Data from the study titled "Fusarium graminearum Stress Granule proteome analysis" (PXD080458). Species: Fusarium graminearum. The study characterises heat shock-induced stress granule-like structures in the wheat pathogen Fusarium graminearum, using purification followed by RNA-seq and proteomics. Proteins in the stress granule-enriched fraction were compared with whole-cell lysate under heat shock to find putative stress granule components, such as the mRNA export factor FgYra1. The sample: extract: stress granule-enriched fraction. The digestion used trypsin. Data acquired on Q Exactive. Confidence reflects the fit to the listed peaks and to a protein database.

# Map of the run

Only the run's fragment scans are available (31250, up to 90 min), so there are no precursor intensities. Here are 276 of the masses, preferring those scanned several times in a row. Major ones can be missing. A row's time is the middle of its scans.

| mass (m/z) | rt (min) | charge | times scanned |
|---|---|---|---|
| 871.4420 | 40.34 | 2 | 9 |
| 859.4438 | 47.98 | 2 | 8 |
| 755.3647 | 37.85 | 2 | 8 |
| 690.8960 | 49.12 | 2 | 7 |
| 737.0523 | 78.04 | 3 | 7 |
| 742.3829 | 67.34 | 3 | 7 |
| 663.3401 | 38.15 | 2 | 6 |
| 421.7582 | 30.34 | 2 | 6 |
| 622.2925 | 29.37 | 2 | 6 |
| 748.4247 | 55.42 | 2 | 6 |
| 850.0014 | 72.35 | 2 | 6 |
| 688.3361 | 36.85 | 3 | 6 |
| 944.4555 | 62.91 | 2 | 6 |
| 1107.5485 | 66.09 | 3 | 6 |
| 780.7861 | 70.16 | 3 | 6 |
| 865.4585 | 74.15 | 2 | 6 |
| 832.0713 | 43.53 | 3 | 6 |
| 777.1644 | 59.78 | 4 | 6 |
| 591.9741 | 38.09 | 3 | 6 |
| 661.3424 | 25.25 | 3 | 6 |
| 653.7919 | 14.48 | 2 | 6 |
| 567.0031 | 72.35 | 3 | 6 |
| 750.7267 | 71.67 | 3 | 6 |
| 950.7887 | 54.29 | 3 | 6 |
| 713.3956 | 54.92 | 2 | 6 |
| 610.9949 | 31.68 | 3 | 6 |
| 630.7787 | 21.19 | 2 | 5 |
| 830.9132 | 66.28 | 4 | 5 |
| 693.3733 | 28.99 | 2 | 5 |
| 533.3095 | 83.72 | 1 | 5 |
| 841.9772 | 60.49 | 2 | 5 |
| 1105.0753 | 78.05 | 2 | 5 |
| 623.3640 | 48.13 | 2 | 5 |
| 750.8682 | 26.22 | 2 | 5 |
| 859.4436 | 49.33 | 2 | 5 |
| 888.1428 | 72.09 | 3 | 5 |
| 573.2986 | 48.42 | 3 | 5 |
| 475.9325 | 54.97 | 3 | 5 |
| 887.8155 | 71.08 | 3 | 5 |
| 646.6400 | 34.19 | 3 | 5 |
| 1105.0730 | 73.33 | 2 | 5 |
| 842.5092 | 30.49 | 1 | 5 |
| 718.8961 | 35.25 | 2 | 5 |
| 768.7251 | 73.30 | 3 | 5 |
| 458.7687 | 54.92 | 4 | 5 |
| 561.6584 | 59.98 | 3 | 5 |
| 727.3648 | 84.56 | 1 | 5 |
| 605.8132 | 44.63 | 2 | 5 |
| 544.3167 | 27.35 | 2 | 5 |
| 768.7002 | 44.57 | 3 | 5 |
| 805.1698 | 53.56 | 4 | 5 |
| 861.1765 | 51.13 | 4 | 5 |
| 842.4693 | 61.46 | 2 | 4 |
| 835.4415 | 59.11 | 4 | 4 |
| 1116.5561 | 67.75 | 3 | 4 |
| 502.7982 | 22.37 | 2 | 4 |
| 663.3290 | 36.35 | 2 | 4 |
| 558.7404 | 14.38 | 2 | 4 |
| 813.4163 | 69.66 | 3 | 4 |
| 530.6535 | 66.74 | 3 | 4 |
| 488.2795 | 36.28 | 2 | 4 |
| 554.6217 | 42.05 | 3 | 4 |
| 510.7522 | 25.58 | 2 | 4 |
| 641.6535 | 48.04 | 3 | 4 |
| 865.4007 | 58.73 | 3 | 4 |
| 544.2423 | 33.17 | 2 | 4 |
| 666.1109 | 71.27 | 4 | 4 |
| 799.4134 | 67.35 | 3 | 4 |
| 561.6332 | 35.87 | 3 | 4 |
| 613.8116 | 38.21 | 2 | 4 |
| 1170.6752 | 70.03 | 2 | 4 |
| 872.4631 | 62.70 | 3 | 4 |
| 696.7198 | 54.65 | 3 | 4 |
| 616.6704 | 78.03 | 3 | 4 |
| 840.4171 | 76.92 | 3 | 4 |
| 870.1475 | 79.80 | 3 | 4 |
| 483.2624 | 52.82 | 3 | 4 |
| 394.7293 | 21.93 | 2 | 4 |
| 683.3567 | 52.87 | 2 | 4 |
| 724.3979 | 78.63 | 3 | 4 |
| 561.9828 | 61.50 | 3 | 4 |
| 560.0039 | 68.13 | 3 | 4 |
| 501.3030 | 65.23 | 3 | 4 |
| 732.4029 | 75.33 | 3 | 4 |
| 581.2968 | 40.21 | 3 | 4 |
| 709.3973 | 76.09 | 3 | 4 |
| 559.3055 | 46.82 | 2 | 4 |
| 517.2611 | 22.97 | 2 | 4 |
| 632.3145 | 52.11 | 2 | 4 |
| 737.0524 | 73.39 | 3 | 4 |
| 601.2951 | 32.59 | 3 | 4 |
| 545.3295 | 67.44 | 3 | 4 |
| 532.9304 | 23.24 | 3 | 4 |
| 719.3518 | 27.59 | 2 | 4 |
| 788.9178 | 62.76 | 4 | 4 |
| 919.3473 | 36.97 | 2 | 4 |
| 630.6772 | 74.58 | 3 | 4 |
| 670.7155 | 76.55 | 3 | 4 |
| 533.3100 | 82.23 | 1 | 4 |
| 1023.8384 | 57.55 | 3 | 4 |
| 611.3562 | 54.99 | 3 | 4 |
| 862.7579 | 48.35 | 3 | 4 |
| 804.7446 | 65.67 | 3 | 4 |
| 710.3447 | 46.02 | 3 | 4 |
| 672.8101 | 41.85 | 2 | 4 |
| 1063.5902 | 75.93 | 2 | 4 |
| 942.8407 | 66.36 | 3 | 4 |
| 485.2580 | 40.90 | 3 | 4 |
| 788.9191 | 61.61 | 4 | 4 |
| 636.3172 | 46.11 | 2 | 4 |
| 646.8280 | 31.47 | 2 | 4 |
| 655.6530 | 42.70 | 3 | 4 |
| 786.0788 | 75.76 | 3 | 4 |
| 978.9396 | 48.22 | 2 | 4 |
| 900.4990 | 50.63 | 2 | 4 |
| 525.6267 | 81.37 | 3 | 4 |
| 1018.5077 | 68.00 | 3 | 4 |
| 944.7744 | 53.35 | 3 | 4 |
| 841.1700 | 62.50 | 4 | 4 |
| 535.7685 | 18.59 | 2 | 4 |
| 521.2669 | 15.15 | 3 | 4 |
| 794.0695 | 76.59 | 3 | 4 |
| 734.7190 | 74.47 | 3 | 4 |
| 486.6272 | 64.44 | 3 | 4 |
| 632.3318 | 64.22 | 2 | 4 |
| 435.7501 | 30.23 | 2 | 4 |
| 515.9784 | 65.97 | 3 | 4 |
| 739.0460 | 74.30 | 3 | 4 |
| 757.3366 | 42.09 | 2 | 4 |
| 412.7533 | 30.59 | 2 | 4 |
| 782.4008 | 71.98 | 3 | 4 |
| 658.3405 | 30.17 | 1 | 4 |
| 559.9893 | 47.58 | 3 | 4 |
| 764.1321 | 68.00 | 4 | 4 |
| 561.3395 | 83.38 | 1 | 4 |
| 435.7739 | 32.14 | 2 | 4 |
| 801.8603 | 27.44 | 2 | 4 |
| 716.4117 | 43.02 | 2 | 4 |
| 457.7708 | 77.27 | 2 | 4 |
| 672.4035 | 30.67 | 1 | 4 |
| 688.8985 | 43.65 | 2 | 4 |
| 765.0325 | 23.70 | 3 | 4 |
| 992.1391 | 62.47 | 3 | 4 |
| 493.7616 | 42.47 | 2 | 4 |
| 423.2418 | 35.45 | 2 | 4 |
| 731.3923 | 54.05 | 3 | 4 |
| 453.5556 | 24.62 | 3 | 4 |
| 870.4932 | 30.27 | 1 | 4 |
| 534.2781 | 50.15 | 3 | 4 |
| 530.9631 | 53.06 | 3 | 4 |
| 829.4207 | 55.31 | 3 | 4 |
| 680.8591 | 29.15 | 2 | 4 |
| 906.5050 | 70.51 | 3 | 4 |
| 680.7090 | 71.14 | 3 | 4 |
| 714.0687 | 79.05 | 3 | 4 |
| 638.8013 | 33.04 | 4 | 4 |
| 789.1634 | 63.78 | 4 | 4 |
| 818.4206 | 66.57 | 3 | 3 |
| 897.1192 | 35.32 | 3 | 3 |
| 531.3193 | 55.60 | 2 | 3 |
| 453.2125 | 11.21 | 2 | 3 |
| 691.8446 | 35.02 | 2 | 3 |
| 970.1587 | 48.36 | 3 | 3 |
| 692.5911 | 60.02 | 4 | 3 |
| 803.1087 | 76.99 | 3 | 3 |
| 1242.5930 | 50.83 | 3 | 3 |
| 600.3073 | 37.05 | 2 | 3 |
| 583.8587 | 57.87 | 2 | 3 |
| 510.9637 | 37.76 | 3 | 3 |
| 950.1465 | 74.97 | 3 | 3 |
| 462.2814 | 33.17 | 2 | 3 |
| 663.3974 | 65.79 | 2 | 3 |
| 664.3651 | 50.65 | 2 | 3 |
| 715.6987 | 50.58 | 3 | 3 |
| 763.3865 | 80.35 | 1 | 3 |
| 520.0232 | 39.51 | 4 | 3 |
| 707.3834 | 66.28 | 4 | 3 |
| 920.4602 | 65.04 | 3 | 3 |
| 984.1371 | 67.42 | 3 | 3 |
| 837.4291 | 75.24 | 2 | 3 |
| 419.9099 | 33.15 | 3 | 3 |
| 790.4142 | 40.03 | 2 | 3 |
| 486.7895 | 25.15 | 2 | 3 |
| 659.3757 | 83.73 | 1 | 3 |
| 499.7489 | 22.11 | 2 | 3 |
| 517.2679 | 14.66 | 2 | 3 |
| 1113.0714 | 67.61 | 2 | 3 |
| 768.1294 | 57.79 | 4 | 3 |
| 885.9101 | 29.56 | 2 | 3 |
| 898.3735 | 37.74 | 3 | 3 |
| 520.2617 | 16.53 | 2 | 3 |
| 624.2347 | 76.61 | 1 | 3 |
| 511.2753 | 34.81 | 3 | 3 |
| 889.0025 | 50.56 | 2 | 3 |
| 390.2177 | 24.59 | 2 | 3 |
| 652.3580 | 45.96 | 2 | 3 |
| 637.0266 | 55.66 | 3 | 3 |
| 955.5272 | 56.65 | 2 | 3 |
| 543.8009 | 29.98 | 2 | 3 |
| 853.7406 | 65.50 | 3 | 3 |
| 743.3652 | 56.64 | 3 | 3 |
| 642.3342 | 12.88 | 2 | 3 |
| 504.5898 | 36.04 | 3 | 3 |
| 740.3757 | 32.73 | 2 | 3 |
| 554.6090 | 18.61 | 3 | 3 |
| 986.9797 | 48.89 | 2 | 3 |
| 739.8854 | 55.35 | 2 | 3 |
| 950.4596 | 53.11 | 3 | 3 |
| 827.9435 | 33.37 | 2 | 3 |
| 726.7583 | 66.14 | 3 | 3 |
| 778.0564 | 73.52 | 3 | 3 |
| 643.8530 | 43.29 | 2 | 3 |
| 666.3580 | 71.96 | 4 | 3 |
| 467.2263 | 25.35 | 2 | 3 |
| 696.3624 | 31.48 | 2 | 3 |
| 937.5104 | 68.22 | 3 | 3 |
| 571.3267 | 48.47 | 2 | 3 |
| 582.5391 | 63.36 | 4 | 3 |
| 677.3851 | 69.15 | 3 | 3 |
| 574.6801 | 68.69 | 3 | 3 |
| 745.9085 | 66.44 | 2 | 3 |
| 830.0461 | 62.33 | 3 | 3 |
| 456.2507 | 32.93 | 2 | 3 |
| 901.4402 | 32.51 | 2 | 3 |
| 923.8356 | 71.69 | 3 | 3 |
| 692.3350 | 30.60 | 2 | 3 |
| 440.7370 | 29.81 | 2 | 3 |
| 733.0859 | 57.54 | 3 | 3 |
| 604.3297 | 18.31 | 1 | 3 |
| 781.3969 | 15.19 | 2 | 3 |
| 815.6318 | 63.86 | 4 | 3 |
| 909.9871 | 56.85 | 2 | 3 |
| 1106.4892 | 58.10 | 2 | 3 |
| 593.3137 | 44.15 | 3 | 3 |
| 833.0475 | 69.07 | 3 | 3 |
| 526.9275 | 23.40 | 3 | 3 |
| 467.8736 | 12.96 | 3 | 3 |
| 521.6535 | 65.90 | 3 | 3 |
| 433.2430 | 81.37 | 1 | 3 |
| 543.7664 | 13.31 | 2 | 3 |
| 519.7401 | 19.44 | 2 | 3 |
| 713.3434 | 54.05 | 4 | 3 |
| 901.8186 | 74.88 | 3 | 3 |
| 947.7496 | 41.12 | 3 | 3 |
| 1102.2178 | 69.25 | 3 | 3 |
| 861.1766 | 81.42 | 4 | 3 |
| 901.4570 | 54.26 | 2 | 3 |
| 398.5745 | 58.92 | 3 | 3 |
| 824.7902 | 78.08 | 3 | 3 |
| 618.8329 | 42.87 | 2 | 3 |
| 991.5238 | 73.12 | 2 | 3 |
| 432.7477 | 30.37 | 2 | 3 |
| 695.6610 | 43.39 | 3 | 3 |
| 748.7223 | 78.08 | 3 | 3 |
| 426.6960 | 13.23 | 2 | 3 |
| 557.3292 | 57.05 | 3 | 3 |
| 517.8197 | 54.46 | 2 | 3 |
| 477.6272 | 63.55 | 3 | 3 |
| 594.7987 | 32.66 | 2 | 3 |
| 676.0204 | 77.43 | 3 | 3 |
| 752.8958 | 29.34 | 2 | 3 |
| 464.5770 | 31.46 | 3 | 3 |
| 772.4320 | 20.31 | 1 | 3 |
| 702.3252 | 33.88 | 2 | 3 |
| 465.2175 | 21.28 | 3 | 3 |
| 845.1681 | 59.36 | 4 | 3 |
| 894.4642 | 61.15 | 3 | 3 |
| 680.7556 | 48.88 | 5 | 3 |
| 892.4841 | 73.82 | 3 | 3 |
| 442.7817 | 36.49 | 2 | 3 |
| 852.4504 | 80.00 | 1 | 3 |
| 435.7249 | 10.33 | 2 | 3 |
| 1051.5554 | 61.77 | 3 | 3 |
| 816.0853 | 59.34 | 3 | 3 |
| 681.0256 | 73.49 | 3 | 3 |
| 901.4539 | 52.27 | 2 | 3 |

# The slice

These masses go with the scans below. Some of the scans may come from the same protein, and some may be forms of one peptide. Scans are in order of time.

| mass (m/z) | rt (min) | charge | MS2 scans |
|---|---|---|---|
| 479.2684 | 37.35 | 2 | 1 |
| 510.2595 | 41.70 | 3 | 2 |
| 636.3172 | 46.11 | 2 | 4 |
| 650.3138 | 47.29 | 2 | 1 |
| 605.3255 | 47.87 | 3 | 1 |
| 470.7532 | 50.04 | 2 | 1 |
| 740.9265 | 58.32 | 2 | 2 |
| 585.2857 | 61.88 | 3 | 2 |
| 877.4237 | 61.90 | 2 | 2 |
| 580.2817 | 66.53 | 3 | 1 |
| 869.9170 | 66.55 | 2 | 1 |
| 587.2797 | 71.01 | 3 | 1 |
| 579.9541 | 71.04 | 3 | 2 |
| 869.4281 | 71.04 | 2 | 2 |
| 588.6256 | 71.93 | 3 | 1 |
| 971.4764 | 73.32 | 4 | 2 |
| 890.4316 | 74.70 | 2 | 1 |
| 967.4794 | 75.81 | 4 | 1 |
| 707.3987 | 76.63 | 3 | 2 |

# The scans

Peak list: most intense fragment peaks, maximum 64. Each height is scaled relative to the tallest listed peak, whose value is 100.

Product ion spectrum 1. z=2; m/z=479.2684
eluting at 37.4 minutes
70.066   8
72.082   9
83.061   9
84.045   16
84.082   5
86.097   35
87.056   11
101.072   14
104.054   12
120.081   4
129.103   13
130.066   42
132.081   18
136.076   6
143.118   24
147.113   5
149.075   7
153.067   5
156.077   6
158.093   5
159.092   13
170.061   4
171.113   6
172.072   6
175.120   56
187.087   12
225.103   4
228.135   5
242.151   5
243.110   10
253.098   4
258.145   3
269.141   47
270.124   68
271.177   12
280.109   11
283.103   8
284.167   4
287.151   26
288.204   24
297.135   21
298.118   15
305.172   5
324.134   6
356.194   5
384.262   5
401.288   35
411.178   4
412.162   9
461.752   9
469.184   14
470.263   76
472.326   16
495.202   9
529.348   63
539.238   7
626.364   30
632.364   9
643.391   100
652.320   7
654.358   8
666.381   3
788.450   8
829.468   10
Peaks accounted for: 84.045 is immonium Q-NH3; 86.097 is immonium L/I; 87.056 is immonium N; 101.072 is a1+; 158.093 is y1-NH3+; 159.092 is immonium W; 172.072 is internal NG; 175.120 is y1+; 242.151 is internal GAL; 243.110 is internal NGA; 271.177 is y2-NH3+; 287.151 is a2+; 288.204 is y2+; 297.135 is b2-H2O+; 298.118 is b2-NH3+; 356.194 is internal NGAL; 384.262 is y3-NH3+; 401.288 is y3+; 411.178 is b3-H2O+; 412.162 is b3-NH3+; 469.184 is b4-NH3+; 470.263 is p-H2O++; 472.326 is y4+; 529.348 is y5+; 539.238 is b5-H2O+; 626.364 is y6-NH3+; 643.391 is y6+; 652.320 is b6-H2O+; 829.468 is y7+
Best hit: QWNGALLR
Confidence: 0.99
Other possibilities: none found

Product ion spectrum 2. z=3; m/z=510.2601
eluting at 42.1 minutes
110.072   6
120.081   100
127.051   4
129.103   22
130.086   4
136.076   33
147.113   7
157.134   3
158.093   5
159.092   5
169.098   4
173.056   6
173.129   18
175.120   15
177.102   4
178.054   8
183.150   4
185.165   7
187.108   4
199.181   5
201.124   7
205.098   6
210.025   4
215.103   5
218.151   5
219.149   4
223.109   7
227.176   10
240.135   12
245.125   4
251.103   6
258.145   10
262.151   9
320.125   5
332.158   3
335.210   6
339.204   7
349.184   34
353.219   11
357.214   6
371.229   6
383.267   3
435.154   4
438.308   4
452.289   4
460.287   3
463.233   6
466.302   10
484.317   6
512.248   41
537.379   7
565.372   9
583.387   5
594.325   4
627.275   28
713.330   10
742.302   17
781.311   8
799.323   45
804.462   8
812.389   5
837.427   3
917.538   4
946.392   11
Peaks accounted for: 120.081 is immonium F; 136.076 is immonium Y; 158.093 is y1-NH3+; 173.056 is internal GD; 175.120 is y1+; 177.102 is internal FG-CO; 199.181 is internal LL-CO; 205.098 is internal FG; 223.109 is internal YS-CO; 227.176 is internal LL; 240.135 is b2-H2O+; 245.125 is y2-NH3+; 251.103 is internal YS; 258.145 is b2+; 262.151 is y2+; 320.125 is internal FGD; 332.158 is y3-NH3+; 349.184 is y3+; 353.219 is b3-H2O+; 357.214 is b6-NH3++; 371.229 is b3+; 435.154 is internal FGDD; 466.302 is b4-H2O+; 484.317 is b4+; 512.248 is y4+; 565.372 is b5-H2O+; 583.387 is b5+; 627.275 is y5+; 742.302 is y6+; 781.311 is y7-H2O+; 799.323 is y7+; 946.392 is y8+
Best hit: EKLLVFGDDYSSR
Confidence: 0.99
Other possibilities: none found

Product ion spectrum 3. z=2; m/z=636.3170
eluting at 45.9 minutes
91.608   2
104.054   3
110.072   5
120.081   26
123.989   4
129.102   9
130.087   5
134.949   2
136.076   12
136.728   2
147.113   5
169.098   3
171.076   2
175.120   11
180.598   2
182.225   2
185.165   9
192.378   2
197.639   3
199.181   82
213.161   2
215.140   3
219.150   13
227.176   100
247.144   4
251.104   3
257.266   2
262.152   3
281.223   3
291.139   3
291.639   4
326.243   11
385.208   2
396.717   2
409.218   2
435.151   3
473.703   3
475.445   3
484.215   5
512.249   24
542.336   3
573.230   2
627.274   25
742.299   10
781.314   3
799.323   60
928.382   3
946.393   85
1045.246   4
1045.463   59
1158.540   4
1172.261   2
Compared with scan 2, this peptide measures about 257.14 Da lighter. Shared peaks include that scan's y1+, y2+, y4+, y5+, y6+, y7+ and y8+. Moved by the same mass: that scan's b4+ to 227.176 (b2+ here), b5+ to 326.243 (b3+ here).
Peaks accounted for: 120.081 is immonium F; 136.076 is immonium Y; 175.120 is y1+; 185.165 is internal LV-CO; 199.181 is a2+; 213.161 is internal LV; 219.150 is internal VF-CO; 227.176 is b2+; 247.144 is internal VF; 251.104 is internal YS; 262.152 is y2+; 326.243 is b3+; 435.151 is internal FGDD; 473.703 is y8++; 512.249 is y4+; 627.274 is y5+; 742.299 is y6+; 781.314 is y7-H2O+; 799.323 is y7+; 928.382 is y8-H2O+; 946.393 is y8+; 1045.463 is y9+; 1158.540 is y10+
Best hit: LLVFGDDYSSR
Confidence: 0.99
Other possibilities: none found

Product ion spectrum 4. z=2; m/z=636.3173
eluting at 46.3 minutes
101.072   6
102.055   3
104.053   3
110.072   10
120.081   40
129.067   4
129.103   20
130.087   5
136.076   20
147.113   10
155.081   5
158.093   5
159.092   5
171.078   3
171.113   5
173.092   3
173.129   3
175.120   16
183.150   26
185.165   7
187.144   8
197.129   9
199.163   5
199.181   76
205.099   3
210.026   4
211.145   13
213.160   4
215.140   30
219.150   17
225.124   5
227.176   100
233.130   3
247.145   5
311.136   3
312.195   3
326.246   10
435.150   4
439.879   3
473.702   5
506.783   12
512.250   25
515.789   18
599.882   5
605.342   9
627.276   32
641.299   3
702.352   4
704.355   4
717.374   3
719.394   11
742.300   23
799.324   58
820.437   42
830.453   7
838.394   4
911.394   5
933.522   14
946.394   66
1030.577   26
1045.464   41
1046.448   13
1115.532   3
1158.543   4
Same precursor as scan 3 and at about the same time. Recurring here: that scan's y4+, y5+, y6+, y7+, y8+, y8++, y9+ and y10+.
Peaks accounted for: 120.081 is immonium F; 136.076 is immonium Y; 158.093 is y1-NH3+; 175.120 is y1+; 185.165 is internal LV-CO; 199.181 is a2+; 205.099 is internal FG; 213.160 is internal LV; 219.150 is internal VF-CO; 227.176 is b2+; 247.145 is internal VF; 326.246 is b3+; 435.150 is internal FGDD; 473.702 is y8++; 512.250 is y4+; 627.276 is y5+; 742.300 is y6+; 799.324 is y7+; 946.394 is y8+; 1045.464 is y9+; 1158.543 is y10+
Best hit: LLVFGDDYSSR
Confidence: 0.99
Other possibilities: none found

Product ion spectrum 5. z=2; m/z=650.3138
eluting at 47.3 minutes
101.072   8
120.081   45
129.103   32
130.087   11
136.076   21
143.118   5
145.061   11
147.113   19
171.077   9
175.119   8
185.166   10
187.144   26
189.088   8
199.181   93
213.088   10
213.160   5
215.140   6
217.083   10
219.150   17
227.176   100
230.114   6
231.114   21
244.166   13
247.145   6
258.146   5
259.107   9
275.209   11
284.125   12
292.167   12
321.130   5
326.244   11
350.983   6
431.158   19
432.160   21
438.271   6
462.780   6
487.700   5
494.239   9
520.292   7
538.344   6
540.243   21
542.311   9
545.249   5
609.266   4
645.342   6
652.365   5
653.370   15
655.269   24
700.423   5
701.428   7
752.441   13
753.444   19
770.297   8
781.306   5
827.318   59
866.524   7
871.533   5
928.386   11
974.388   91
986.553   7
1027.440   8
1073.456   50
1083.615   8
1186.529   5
Peaks accounted for: 120.081 is immonium F; 136.076 is immonium Y; 175.119 is y1+; 185.166 is internal LV-CO; 199.181 is a2+; 213.160 is internal LV; 219.150 is internal VF-CO; 227.176 is b2+; 247.145 is internal VF; 326.244 is b3+; 487.700 is y8++; 540.243 is y4+; 655.269 is y5+; 770.297 is y6+; 827.318 is y7+; 974.388 is y8+; 1073.456 is y9+
Best hit: LLVFGDDYS(+27.99)SR
Confidence: 0.45
Other possibilities: LLVFGDDYSS(+27.99)R (0.45)
The site of the modification is ambiguous.

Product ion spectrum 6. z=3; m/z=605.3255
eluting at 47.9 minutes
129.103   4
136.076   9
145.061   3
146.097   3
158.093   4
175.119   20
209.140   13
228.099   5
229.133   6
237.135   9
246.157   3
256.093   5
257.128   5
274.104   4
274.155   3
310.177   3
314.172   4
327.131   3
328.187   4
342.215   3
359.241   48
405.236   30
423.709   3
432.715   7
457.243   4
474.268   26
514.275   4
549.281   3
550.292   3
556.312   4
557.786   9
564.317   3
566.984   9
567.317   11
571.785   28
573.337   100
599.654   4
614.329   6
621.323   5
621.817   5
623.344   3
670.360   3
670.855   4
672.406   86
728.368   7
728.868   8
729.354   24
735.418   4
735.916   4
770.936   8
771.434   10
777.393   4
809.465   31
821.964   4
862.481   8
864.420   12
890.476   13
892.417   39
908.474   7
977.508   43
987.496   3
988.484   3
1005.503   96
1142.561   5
Peaks accounted for: 136.076 is immonium Y; 145.061 is a2+; 158.093 is y1-NH3+; 175.119 is y1+; 209.140 is internal HV-CO; 229.133 is y2-NH3+; 237.135 is internal HV; 246.157 is y2+; 256.093 is b3-H2O+; 274.104 is b3+; 314.172 is internal VVD; 327.131 is b4-H2O+; 328.187 is internal VDL; 342.215 is y3-NH3+; 359.241 is y3+; 405.236 is y7++; 457.243 is y4-NH3+; 474.268 is y4+; 556.312 is y5-NH3+; 566.984 is y15+++; 567.317 is y15+++ isotope; 571.785 is b10++; 573.337 is y5+; 599.654 is p-NH3+++; 614.329 is b6+; 621.323 is b11++; 670.360 is y11-NH3++; 670.855 is b12++; 672.406 is y6+; 728.368 is b13++; 728.868 is b13++ isotope; 729.354 is b7+; 735.418 is y12++; 735.916 is y12++ isotope; 770.936 is y13++; 771.434 is y13++ isotope; 809.465 is y7+; 864.420 is a8+; 892.417 is b8+; 977.508 is a9+; 987.496 is b9-H2O+; 988.484 is b9-NH3+; 1005.503 is b9+; 1142.561 is b10+
Best hit: DGTAIRDYIHVVDLAR
Confidence: 0.99
Other possibilities: none found

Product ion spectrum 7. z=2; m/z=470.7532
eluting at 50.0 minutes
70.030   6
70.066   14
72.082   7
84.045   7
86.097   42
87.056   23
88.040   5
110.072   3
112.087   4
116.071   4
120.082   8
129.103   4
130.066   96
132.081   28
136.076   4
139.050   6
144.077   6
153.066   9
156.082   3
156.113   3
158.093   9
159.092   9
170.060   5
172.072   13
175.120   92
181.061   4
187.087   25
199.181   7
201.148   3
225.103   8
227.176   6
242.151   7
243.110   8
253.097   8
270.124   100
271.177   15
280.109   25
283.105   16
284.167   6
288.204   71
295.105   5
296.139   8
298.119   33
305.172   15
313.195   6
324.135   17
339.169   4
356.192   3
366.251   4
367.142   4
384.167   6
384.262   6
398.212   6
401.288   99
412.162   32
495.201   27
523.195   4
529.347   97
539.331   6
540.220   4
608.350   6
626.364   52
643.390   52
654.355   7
Relative to scan 1, this peptide measures about 17.03 Da lighter. Recurring here: that scan's y1+, y2+, y3+, y5+ and y6+.
Peaks accounted for: 84.045 is a1+; 86.097 is immonium L/I; 87.056 is immonium N; 112.087 is immonium R-NH3; 144.077 is internal NG-CO; 158.093 is y1-NH3+; 159.092 is immonium W; 172.072 is internal NG; 175.120 is y1+; 199.181 is internal LL-CO; 227.176 is internal LL; 242.151 is internal GAL; 243.110 is internal NGA; 270.124 is a2+; 271.177 is y2-NH3+; 280.109 is b2-H2O+; 288.204 is y2+; 298.119 is b2+; 356.192 is internal NGAL; 384.167 is a3+; 384.262 is y3-NH3+; 401.288 is y3+; 412.162 is b3+; 523.195 is b5-NH3+; 529.347 is y5+; 540.220 is b5+; 626.364 is y6-NH3+; 643.390 is y6+
Best hit: (-17.03)-QWNGALLR
Confidence: 0.99
Other possibilities: none found

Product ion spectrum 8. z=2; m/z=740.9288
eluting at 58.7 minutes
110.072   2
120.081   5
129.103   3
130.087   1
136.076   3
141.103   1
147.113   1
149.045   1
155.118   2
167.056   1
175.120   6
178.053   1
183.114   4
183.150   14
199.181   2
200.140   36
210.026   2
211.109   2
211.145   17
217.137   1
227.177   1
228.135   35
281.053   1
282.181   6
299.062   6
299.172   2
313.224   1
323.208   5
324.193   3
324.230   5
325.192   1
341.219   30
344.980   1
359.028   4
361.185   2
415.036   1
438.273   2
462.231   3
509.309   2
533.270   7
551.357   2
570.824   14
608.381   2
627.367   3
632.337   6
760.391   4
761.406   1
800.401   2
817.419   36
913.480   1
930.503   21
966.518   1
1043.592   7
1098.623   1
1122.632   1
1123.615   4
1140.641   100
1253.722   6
Peaks accounted for: 175.120 is y1+; 183.150 is internal LP-CO; 199.181 is internal LL-CO; 200.140 is a2+; 211.109 is b2-NH3+; 211.145 is internal LP; 227.177 is internal LL; 228.135 is b2+; 299.172 is internal LGQ; 313.224 is a3+; 323.208 is b3-H2O+; 324.193 is b3-NH3+; 324.230 is internal LLP; 341.219 is b3+; 361.185 is y3+; 438.273 is b4+; 462.231 is y4+; 509.309 is internal PLLGQ; 533.270 is y5+; 551.357 is b5+; 570.824 is y11++; 608.381 is internal PLLGQV; 627.367 is y12++; 632.337 is y6+; 760.391 is y7+; 817.419 is y8+; 913.480 is y9-NH3+; 930.503 is y9+; 1043.592 is y10+; 1122.632 is y11-H2O+; 1123.615 is y11-NH3+; 1140.641 is y11+; 1253.722 is y12+
Best hit: NLLPLLGQVATGER
Confidence: 0.99
Other possibilities: none found

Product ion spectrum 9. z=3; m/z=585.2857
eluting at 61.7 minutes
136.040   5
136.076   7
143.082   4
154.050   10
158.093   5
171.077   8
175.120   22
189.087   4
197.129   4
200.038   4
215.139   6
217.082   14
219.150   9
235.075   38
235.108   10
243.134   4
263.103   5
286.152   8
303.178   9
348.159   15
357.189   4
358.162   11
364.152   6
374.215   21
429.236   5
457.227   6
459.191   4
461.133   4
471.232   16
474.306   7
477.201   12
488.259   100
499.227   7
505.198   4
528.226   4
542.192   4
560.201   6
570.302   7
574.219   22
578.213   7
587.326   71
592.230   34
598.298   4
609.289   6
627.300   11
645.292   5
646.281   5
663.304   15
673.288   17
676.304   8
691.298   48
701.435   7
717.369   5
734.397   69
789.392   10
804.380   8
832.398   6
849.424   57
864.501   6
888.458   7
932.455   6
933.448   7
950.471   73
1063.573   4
Peaks accounted for: 158.093 is y1-NH3+; 171.077 is b2-CH4SO+; 175.120 is y1+; 189.087 is internal TD-CO; 197.129 is internal IT-H2O; 215.139 is internal IT; 217.082 is internal TD; 235.075 is b2+; 235.108 is internal DF-CO; 243.134 is internal IE; 263.103 is internal DF; 286.152 is y2-NH3+; 303.178 is y2+; 348.159 is b3+; 357.189 is y3-NH3+; 358.162 is internal IED; 364.152 is internal TDF; 374.215 is y3+; 429.236 is internal DVIT; 457.227 is internal IEDV; 459.191 is b4-H2O+; 471.232 is y4-NH3+; 477.201 is b4+; 488.259 is y4+; 505.198 is internal M(+15.99)IED; 570.302 is y5-NH3+; 574.219 is b5-H2O+; 587.326 is y5+; 592.230 is b5+; 627.300 is b6-CH4SO+; 663.304 is a6+; 673.288 is b6-H2O+; 691.298 is b6+; 717.369 is y6-NH3+; 734.397 is y6+; 804.380 is b7+; 832.398 is y7-NH3+; 849.424 is y7+; 932.455 is y8-H2O+; 933.448 is y8-NH3+; 950.471 is y8+
Best hit: SM(+15.99)IEDVITDFVNAQR
Confidence: 0.99
Other possibilities: none found
Likely also present: ENRFEIVYNLLSVR, 3+, precursor 584.65. Ions: 474.306 is y4+; 676.304 is b5+; 701.435 is y6+; 789.392 is b6+; 864.501 is y7+; 888.458 is b7+

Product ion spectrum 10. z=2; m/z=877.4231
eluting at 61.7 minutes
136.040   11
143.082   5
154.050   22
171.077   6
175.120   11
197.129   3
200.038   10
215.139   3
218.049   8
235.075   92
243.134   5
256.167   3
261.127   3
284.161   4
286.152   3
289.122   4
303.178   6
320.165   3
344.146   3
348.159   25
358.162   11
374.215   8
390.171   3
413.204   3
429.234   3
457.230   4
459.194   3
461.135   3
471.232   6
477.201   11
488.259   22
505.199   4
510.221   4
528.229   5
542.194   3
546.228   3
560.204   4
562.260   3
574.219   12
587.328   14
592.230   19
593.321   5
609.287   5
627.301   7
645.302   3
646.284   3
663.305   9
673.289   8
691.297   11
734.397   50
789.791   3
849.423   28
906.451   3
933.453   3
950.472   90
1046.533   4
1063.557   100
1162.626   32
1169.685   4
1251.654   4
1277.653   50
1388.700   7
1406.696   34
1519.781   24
Same neutral mass as scan 9, in a different charge state and at about the same time. Shared peaks include scan 9's y1+, y2+, y3+, y4+, y5+, y6+, y7+ and y8+.
Peaks accounted for: 171.077 is b2-CH4SO+; 175.120 is y1+; 197.129 is internal IT-H2O; 215.139 is internal IT; 235.075 is b2+; 243.134 is internal IE; 261.127 is internal M(+15.99)I; 284.161 is b3-CH4SO+; 286.152 is y2-NH3+; 303.178 is y2+; 320.165 is a3+; 344.146 is internal EDV; 348.159 is b3+; 358.162 is internal IED; 374.215 is y3+; 390.171 is internal M(+15.99)IE; 413.204 is b4-CH4SO+; 429.234 is internal DVIT; 457.230 is internal IEDV; 459.194 is b4-H2O+; 471.232 is y4-NH3+; 477.201 is b4+; 488.259 is y4+; 505.199 is internal M(+15.99)IED; 528.229 is b5-CH4SO+; 574.219 is b5-H2O+; 587.328 is y5+; 592.230 is b5+; 627.301 is b6-CH4SO+; 663.305 is a6+; 673.289 is b6-H2O+; 691.297 is b6+; 734.397 is y6+; 849.423 is y7+; 933.453 is y8-NH3+; 950.472 is y8+; 1046.533 is y9-NH3+; 1063.557 is y9+; 1162.626 is y10+; 1277.653 is y11+; 1406.696 is y12+; 1519.781 is y13+
Best hit: SM(+15.99)IEDVITDFVNAQR
Confidence: 0.99
Other possibilities: none found

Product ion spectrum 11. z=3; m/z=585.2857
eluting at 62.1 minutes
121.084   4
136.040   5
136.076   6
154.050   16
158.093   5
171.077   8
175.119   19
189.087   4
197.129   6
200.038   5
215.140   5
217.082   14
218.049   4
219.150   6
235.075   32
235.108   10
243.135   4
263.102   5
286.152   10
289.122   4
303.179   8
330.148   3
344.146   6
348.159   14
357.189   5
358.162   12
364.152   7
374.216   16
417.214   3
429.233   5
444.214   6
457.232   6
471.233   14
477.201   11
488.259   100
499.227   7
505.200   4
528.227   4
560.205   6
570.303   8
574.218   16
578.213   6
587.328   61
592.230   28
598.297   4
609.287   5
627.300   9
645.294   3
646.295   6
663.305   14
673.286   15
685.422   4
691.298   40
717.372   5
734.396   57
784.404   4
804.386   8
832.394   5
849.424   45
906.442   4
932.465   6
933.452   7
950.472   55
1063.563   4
The same precursor as scan 9 and at about the same time. Recurring here: scan 9's y1+, y2+, y3+, y4+, y5+, y6+, y7+ and y8+.
Peaks accounted for: 158.093 is y1-NH3+; 171.077 is b2-CH4SO+; 175.119 is y1+; 189.087 is internal TD-CO; 197.129 is internal IT-H2O; 215.140 is internal IT; 217.082 is internal TD; 235.075 is b2+; 235.108 is internal DF-CO; 243.135 is internal IE; 263.102 is internal DF; 286.152 is y2-NH3+; 303.179 is y2+; 330.148 is b3-H2O+; 344.146 is internal EDV; 348.159 is b3+; 357.189 is y3-NH3+; 358.162 is internal IED; 364.152 is internal TDF; 374.216 is y3+; 429.233 is internal DVIT; 457.232 is internal IEDV; 471.233 is y4-NH3+; 477.201 is b4+; 488.259 is y4+; 505.200 is internal M(+15.99)IED; 570.303 is y5-NH3+; 574.218 is b5-H2O+; 587.328 is y5+; 592.230 is b5+; 627.300 is b6-CH4SO+; 663.305 is a6+; 673.286 is b6-H2O+; 691.298 is b6+; 717.372 is y6-NH3+; 734.396 is y6+; 804.386 is b7+; 832.394 is y7-NH3+; 849.424 is y7+; 932.465 is y8-H2O+; 933.452 is y8-NH3+; 950.472 is y8+; 1063.563 is y9+
Best hit: SM(+15.99)IEDVITDFVNAQR
Confidence: 0.99
Other possibilities: none found

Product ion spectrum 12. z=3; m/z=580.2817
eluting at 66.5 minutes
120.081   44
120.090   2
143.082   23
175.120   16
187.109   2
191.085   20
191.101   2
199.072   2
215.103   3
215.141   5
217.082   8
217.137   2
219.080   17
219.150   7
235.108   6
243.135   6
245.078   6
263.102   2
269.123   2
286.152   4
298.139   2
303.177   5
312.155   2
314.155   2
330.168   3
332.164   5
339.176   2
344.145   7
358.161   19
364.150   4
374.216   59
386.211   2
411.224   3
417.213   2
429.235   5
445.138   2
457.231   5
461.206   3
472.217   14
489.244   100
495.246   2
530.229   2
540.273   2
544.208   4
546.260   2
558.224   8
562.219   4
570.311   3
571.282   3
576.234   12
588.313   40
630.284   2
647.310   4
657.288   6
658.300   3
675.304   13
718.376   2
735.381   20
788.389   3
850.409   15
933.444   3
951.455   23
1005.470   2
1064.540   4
Compared with scan 10, this peptide measures about 15.01 Da lighter. The peaks in common include scan 10's y1+, y2+ and y3+.
Peaks accounted for: 120.081 is immonium F; 175.120 is y1+; 187.109 is internal DV-CO; 191.085 is a2+; 199.072 is internal TD-H2O; 215.103 is internal DV; 215.141 is internal IT; 217.082 is internal TD; 219.080 is b2+; 235.108 is internal DF-CO; 243.135 is internal IE; 245.078 is internal ED; 263.102 is internal DF; 286.152 is y2-NH3+; 303.177 is y2+; 312.155 is internal ITD-H2O; 314.155 is b3-H2O+; 330.168 is internal ITD; 332.164 is b3+; 344.145 is internal EDV; 358.161 is internal IED; 364.150 is internal TDF; 374.216 is y3+; 429.235 is internal DVIT; 457.231 is internal IEDV; 461.206 is b4+; 472.217 is y4-NH3+; 489.244 is y4+; 558.224 is b5-H2O+; 571.282 is y5-NH3+; 576.234 is b5+; 588.313 is y5+; 647.310 is a6+; 657.288 is b6-H2O+; 675.304 is b6+; 735.381 is y6+; 788.389 is b7+; 850.409 is y7+; 933.444 is y8-H2O+; 951.455 is y8+; 1064.540 is y9+
Best hit: SMIEDVITDFVN(+0.98)AQR
Confidence: 0.99
Other possibilities: none found

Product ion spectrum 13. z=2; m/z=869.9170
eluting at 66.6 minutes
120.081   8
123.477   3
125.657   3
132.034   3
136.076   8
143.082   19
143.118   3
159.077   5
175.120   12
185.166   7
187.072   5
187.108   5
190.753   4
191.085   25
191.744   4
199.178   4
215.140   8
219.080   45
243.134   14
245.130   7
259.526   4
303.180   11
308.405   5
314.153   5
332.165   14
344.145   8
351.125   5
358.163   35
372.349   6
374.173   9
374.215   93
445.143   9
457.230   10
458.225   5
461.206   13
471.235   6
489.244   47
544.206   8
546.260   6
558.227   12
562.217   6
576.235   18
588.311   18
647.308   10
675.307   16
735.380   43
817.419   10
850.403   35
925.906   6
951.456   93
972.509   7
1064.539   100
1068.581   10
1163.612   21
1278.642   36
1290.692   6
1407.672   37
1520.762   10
The same neutral mass as scan 12, at another charge and at about the same time. The peaks in common include that scan's y2+, y3+, y4+, y5+, y6+, y7+, y8+ and y9+.
Peaks accounted for: 120.081 is immonium F; 159.077 is internal N(+0.98)A-CO; 175.120 is y1+; 187.072 is internal N(+0.98)A; 191.085 is a2+; 215.140 is internal IT; 219.080 is b2+; 243.134 is internal IE; 245.130 is internal MI; 303.180 is y2+; 314.153 is b3-H2O+; 332.165 is b3+; 344.145 is internal EDV; 358.163 is internal IED; 374.173 is internal MIE; 374.215 is y3+; 457.230 is internal IEDV; 461.206 is b4+; 471.235 is y4-H2O+; 489.244 is y4+; 558.227 is b5-H2O+; 576.235 is b5+; 588.311 is y5+; 647.308 is a6+; 675.307 is b6+; 735.380 is y6+; 850.403 is y7+; 951.456 is y8+; 1064.539 is y9+; 1163.612 is y10+; 1278.642 is y11+; 1407.672 is y12+; 1520.762 is y13+
Best hit: SMIEDVITDFVN(+0.98)AQR
Confidence: 0.99
Other possibilities: none found

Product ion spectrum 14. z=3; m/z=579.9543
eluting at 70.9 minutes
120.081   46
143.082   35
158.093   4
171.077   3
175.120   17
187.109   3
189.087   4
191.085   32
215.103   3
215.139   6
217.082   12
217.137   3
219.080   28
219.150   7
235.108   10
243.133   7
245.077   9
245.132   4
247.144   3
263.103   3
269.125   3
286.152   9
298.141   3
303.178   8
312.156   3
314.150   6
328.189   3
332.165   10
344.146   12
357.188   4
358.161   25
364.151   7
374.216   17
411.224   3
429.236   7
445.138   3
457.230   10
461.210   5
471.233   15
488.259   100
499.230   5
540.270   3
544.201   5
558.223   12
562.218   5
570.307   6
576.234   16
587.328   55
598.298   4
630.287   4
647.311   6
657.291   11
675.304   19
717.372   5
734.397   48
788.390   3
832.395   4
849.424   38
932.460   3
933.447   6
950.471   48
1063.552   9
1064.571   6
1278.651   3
Compared with scan 13, this peptide measures about 0.98 Da lighter. Recurring here: that scan's b2+, b3+, b4+, b5+, b6+, y1+, y2+ and y3+. Shifted by that mass: scan 13's y4+ to 488.259, y5+ to 587.328, y6+ to 734.397, y7+ to 849.424, y8+ to 950.471.
Peaks accounted for: 120.081 is immonium F; 158.093 is y1-NH3+; 175.120 is y1+; 187.109 is internal DV-CO; 189.087 is internal TD-CO; 191.085 is a2+; 215.103 is internal DV; 215.139 is internal IT; 217.082 is internal TD; 217.137 is internal MI-CO; 219.080 is b2+; 219.150 is internal FV-CO; 235.108 is internal DF-CO; 243.133 is internal IE; 245.077 is internal ED; 245.132 is internal MI; 247.144 is internal FV; 263.103 is internal DF; 286.152 is y2-NH3+; 303.178 is y2+; 314.150 is b3-H2O+; 328.189 is internal DVI; 332.165 is b3+; 344.146 is internal EDV; 357.188 is y3-NH3+; 358.161 is internal IED; 364.151 is internal TDF; 374.216 is y3+; 429.236 is internal DVIT; 457.230 is internal IEDV; 461.210 is b4+; 471.233 is y4-NH3+; 488.259 is y4+; 558.223 is b5-H2O+; 576.234 is b5+; 587.328 is y5+; 647.311 is a6+; 657.291 is b6-H2O+; 675.304 is b6+; 717.372 is y6-NH3+; 734.397 is y6+; 788.390 is b7+; 832.395 is y7-NH3+; 849.424 is y7+; 932.460 is y8-H2O+; 933.447 is y8-NH3+; 950.471 is y8+; 1063.552 is y9+
Best hit: SMIEDVITDFVNAQR
Confidence: 0.99
Other possibilities: none found

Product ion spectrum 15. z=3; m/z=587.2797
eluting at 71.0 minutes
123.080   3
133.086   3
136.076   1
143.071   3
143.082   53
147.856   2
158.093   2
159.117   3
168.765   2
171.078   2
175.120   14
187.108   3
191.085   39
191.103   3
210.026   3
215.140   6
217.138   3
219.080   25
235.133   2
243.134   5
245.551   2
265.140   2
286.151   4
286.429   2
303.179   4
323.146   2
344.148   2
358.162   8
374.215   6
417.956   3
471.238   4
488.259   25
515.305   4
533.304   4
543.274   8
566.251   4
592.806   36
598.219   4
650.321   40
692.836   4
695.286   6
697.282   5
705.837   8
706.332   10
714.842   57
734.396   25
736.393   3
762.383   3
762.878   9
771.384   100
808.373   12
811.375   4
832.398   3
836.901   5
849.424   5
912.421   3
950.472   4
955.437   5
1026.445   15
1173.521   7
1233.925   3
Against scan 14, the neutral mass is about 21.98 Da heavier. Shared peaks include that scan's b2+, y1+, y2+, y3+, y4+, y6+, y7+ and y8+. Shifted by that mass: scan 14's b5+ to 598.219, b6+ to 697.282.
Peaks accounted for: 158.093 is y1-NH3+; 175.120 is y1+; 191.085 is a2+; 215.140 is internal IT; 219.080 is b2+; 243.134 is internal IE; 286.151 is y2-NH3+; 303.179 is y2+; 374.215 is y3+; 488.259 is y4+; 598.219 is b5+; 650.321 is y11++; 697.282 is b6+; 705.837 is y12-H2O++; 706.332 is y12-NH3++; 714.842 is y12++; 734.396 is y6+; 762.383 is y13-H2O++; 762.878 is y13-NH3++; 771.384 is y13++; 832.398 is y7-NH3+; 836.901 is y14++; 849.424 is y7+; 950.472 is y8+; 1026.445 is b9+; 1173.521 is b10+
Best hit: SMIEDVITDFVNAQR, carrying a sodium ion in place of a proton (+21.982 Da) at an undetermined site
Confidence: 0.90
Other possibilities: none found

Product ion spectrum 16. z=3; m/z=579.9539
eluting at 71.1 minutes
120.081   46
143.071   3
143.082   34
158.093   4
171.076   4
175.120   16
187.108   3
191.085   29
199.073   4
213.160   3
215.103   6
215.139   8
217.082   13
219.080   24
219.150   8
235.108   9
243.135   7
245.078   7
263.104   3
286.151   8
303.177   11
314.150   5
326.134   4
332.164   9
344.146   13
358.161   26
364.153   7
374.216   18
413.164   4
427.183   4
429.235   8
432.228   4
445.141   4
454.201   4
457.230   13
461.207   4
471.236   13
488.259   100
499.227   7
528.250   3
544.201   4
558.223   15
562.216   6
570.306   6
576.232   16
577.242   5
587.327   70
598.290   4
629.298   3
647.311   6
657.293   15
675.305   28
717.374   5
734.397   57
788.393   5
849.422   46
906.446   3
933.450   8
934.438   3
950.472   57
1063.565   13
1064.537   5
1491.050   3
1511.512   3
Same precursor as scan 14 and at about the same time. Shared peaks include that scan's y2+, y3+, y4+, y5+, y6+, y7+, y8+ and y9+.
Peaks accounted for: 120.081 is immonium F; 158.093 is y1-NH3+; 175.120 is y1+; 187.108 is internal DV-CO; 191.085 is a2+; 199.073 is internal TD-H2O; 213.160 is internal VI; 215.103 is internal DV; 215.139 is internal IT; 217.082 is internal TD; 219.080 is b2+; 235.108 is internal DF-CO; 243.135 is internal IE; 245.078 is internal ED; 263.104 is internal DF; 286.151 is y2-NH3+; 303.177 is y2+; 326.134 is internal EDV-H2O; 332.164 is b3+; 344.146 is internal EDV; 358.161 is internal IED; 364.153 is internal TDF; 374.216 is y3+; 429.235 is internal DVIT; 432.228 is internal FVNA; 457.230 is internal IEDV; 461.207 is b4+; 471.236 is y4-NH3+; 488.259 is y4+; 558.223 is b5-H2O+; 570.306 is y5-NH3+; 576.232 is b5+; 587.327 is y5+; 647.311 is a6+; 657.293 is b6-H2O+; 675.305 is b6+; 717.374 is y6-NH3+; 734.397 is y6+; 788.393 is b7+; 849.422 is y7+; 933.450 is y8-NH3+; 950.472 is y8+; 1063.565 is y9+
Best hit: SMIEDVITDFVNAQR
Confidence: 0.99
Other possibilities: none found

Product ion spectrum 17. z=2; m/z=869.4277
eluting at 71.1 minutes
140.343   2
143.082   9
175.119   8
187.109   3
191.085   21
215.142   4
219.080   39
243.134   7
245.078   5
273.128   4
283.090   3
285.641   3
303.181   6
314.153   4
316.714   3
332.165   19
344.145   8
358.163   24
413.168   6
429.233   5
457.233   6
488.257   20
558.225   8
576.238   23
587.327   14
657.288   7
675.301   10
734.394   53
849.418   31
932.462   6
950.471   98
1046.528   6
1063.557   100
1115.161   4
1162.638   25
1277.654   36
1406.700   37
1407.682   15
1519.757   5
Same neutral mass as scan 14, at another charge and at about the same time. Shared peaks include scan 14's y1+, y2+, y4+, y5+, y6+, y7+, y8+ and y9+.
Peaks accounted for: 175.119 is y1+; 191.085 is a2+; 215.142 is internal IT; 219.080 is b2+; 243.134 is internal IE; 245.078 is internal ED; 303.181 is y2+; 314.153 is b3-H2O+; 332.165 is b3+; 344.145 is internal EDV; 358.163 is internal IED; 429.233 is internal DVIT; 457.233 is internal IEDV; 488.257 is y4+; 558.225 is b5-H2O+; 576.238 is b5+; 587.327 is y5+; 657.288 is b6-H2O+; 675.301 is b6+; 734.394 is y6+; 849.418 is y7+; 932.462 is y8-H2O+; 950.471 is y8+; 1046.528 is y9-NH3+; 1063.557 is y9+; 1162.638 is y10+; 1277.654 is y11+; 1406.700 is y12+; 1519.757 is y13+
Best hit: SMIEDVITDFVNAQR
Confidence: 0.99
Other possibilities: none found

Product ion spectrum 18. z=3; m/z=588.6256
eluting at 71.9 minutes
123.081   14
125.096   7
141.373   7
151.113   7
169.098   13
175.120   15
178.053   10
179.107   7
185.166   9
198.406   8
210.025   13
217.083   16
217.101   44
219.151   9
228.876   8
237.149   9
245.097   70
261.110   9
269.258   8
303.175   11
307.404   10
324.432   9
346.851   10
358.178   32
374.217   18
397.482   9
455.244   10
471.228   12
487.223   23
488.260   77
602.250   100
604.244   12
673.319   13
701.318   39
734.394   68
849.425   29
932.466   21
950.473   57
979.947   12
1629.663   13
Against scan 14, the neutral mass is about 26.01 Da heavier. The peaks in common include scan 14's y1+, y2+, y3+, y4+, y6+, y7+ and y8+. Moved by the same mass: that scan's b2+ to 245.097, b3+ to 358.178, b4+ to 487.223, b5+ to 602.250, b6+ to 701.318.
Peaks accounted for: 175.120 is y1+; 217.083 is internal TD; 217.101 is a2+; 245.097 is b2+; 303.175 is y2+; 358.178 is b3+; 374.217 is y3+; 471.228 is y4-NH3+; 487.223 is b4+; 488.260 is y4+; 602.250 is b5+; 701.318 is b6+; 734.394 is y6+; 849.425 is y7+; 932.466 is y8-H2O+; 950.473 is y8+
Best hit: (+26.02)-SMIEDVITDFVNAQR
Confidence: 0.90
Other possibilities: none found

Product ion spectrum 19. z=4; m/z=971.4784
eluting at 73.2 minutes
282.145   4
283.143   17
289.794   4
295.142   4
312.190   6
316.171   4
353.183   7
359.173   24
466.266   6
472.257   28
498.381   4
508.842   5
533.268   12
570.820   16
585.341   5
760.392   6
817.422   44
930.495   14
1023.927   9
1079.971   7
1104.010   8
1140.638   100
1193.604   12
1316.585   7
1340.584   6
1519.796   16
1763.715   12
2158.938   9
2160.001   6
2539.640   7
Relative to scan 8, the neutral mass is about 2402.04 Da heavier. The peaks in common include that scan's y5+, y7+, y8+, y9+, y11+ and y11++.
Peaks accounted for: 283.143 is a2+; 359.173 is internal FNP; 472.257 is internal IPFN; 533.268 is y5+; 570.820 is y11++; 585.341 is internal PFNLL; 760.392 is y7+; 817.422 is y8+; 930.495 is y9+; 1079.971 is b20++; 1140.638 is y11+; 1763.715 is b16+; 2158.938 is b20+
Best hit: YFNPC(+57.02)GAHPTGIM(+15.99)GEDPQGIPFNLLPLLGQVATGER
Confidence: 0.60
Other possibilities: none found

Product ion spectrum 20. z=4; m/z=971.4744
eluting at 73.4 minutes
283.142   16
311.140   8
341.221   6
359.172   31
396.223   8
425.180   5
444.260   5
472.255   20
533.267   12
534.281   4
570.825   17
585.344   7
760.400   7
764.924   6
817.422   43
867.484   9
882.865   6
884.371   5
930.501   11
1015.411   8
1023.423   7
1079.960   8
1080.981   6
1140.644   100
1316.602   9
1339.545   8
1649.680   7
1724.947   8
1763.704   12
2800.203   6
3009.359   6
Against scan 8, this peptide measures about 2402.03 Da heavier. Recurring here: scan 8's y5+, y7+, y8+, y9+, y11+ and y11++.
Peaks accounted for: 283.142 is a2+; 311.140 is b2+; 341.221 is internal NLL; 359.172 is internal FNP; 396.223 is internal PQGI; 425.180 is b3+; 472.255 is internal IPFN; 533.267 is y5+; 570.825 is y11++; 585.344 is internal PFNLL; 760.400 is y7+; 817.422 is y8+; 930.501 is y9+; 1023.423 is b19++; 1079.960 is b20++; 1140.644 is y11+; 1724.947 is y16+; 1763.704 is b16+
Best hit: YFNPC(+57.02)GAHPTGIM(+15.99)GEDPQGIPFNLLPLLGQVATGER
Confidence: 0.90
Other possibilities: none found

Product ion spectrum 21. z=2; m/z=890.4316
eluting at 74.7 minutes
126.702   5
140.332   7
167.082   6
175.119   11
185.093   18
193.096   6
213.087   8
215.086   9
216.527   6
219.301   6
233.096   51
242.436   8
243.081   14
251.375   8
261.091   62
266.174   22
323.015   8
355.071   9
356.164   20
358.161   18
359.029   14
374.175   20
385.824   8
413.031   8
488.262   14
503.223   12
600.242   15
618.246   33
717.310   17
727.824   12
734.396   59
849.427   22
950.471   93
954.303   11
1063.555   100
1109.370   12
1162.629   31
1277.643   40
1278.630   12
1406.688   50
Compared with scan 18, this peptide measures about 15.99 Da heavier. Shared peaks include that scan's y1+, y4+, y6+, y7+ and y8+. Moved by the same mass: scan 18's b2+ to 261.091, b3+ to 374.175, b4+ to 503.223, b5+ to 618.246, b6+ to 717.310.
Peaks accounted for: 175.119 is y1+; 233.096 is a2+; 243.081 is b2-H2O+; 261.091 is b2+; 356.164 is b3-H2O+; 358.161 is internal IED; 374.175 is b3+; 488.262 is y4+; 503.223 is b4+; 600.242 is b5-H2O+; 618.246 is b5+; 717.310 is b6+; 734.396 is y6+; 849.427 is y7+; 950.471 is y8+; 1063.555 is y9+; 1162.629 is y10+; 1277.643 is y11+; 1406.688 is y12+
Best hit: (+26.02)-SM(+15.99)IEDVITDFVNAQR
Confidence: 0.85
Other possibilities: none found

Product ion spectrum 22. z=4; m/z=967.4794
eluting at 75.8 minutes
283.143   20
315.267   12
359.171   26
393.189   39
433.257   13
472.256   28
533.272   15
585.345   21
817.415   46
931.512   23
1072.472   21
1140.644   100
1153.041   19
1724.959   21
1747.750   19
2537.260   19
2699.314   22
Compared with scan 20, the neutral mass is about 15.98 Da lighter. Shared peaks include scan 20's y5+, y8+, y11+ and y16+. Moved by the same mass: scan 20's b16+ to 1747.750.
Peaks accounted for: 283.143 is a2+; 359.171 is internal FNP; 393.189 is internal HPTG; 472.256 is internal IPFN; 533.272 is y5+; 585.345 is internal PFNLL; 817.415 is y8+; 1140.644 is y11+; 1724.959 is y16+; 1747.750 is b16+
Best hit: YFNPC(+57.02)GAHPTGIMGEDPQGIPFNLLPLLGQVATGER
Confidence: 0.60
Other possibilities: none found

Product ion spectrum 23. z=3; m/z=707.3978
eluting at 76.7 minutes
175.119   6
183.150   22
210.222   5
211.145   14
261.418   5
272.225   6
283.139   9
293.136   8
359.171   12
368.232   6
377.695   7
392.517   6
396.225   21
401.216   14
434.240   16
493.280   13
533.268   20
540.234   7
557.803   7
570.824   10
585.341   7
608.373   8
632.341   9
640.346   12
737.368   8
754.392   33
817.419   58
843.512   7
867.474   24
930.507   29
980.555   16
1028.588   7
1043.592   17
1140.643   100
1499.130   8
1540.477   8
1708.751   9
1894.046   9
Relative to scan 8, the neutral mass is about 639.33 Da heavier. Shared peaks include scan 8's y1+, y5+, y6+, y8+, y9+, y10+, y11+ and y11++. Shifted by that mass: scan 8's b2+ to 867.474 (b8+ here), b3+ to 980.555 (b9+ here).
Peaks accounted for: 175.119 is y1+; 183.150 is internal IP-CO; 211.145 is internal IP; 283.139 is b3+; 359.171 is internal PFN; 368.232 is a4+; 396.225 is b4+; 493.280 is b5+; 533.268 is y5+; 570.824 is y11++; 585.341 is internal PFNLL; 632.341 is y6+; 640.346 is b6+; 737.368 is b7-NH3+; 754.392 is b7+; 817.419 is y8+; 867.474 is b8+; 930.507 is y9+; 980.555 is b9+; 1043.592 is y10+; 1140.643 is y11+
Best hit: PQGIPFNLLPLLGQVATGER
Confidence: 0.99
Other possibilities: none found

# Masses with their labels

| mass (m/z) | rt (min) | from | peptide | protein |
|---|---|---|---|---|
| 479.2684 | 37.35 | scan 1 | QWNGALLR | UDP-glucose 4-epimerase (A0A4E9EA64) |
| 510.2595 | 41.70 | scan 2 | EKLLVFGDDYSSR | UDP-glucose 4-epimerase (A0A4E9EA64) |
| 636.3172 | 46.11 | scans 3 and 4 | LLVFGDDYSSR | UDP-glucose 4-epimerase (A0A4E9EA64) |
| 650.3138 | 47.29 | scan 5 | LLVFGDDYS(+27.99)SR (site uncertain) | UDP-glucose 4-epimerase (A0A4E9EA64) |
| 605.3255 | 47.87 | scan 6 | DGTAIRDYIHVVDLAR | UDP-glucose 4-epimerase (A0A4E9EA64) |
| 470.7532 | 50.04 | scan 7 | (-17.03)-QWNGALLR | UDP-glucose 4-epimerase (A0A4E9EA64) |
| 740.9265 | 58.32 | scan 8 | NLLPLLGQVATGER | UDP-glucose 4-epimerase (A0A4E9EA64) |
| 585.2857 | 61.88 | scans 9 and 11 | SM(+15.99)IEDVITDFVNAQR | UDP-glucose 4-epimerase (A0A4E9EA64) |
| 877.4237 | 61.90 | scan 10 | SM(+15.99)IEDVITDFVNAQR | UDP-glucose 4-epimerase (A0A4E9EA64) |
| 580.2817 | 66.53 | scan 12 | SMIEDVITDFVN(+0.98)AQR | UDP-glucose 4-epimerase (A0A4E9EA64) |
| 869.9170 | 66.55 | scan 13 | SMIEDVITDFVN(+0.98)AQR | UDP-glucose 4-epimerase (A0A4E9EA64) |
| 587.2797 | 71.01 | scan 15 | SMIEDVITDFVNAQR and a sodium ion in place of a proton (+21.982 Da), position not fixed by the fragments | UDP-glucose 4-epimerase (A0A4E9EA64) |
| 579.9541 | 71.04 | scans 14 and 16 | SMIEDVITDFVNAQR | UDP-glucose 4-epimerase (A0A4E9EA64) |
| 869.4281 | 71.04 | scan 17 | SMIEDVITDFVNAQR | UDP-glucose 4-epimerase (A0A4E9EA64) |
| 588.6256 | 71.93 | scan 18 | (+26.02)-SMIEDVITDFVNAQR | UDP-glucose 4-epimerase (A0A4E9EA64) |
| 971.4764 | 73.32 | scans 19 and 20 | YFNPC(+57.02)GAHPTGIM(+15.99)GEDPQGIPFNLLPLLGQVATGER | UDP-glucose 4-epimerase (A0A4E9EA64) |
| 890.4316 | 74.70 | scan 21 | (+26.02)-SM(+15.99)IEDVITDFVNAQR | UDP-glucose 4-epimerase (A0A4E9EA64) |
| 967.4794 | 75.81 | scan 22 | YFNPC(+57.02)GAHPTGIMGEDPQGIPFNLLPLLGQVATGER (uncertain) | UDP-glucose 4-epimerase (A0A4E9EA64), if the peptide is right |
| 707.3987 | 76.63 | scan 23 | PQGIPFNLLPLLGQVATGER | UDP-glucose 4-epimerase (A0A4E9EA64) |

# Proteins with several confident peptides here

- Scans 1, 2, 3, 4, 5, 6, 7, 8, 9, 10, 11, 12, 13, 14, 15, 16, 17, 18, 20, 21 and 23: 8 peptides of UDP-glucose 4-epimerase (FUG_LOCUS18752, A0A4E9EA64, Gibberella zeae). These scans cover residues 166-180 and 192-264 of its 377 residues. Scans 19 and 22 may belong here too.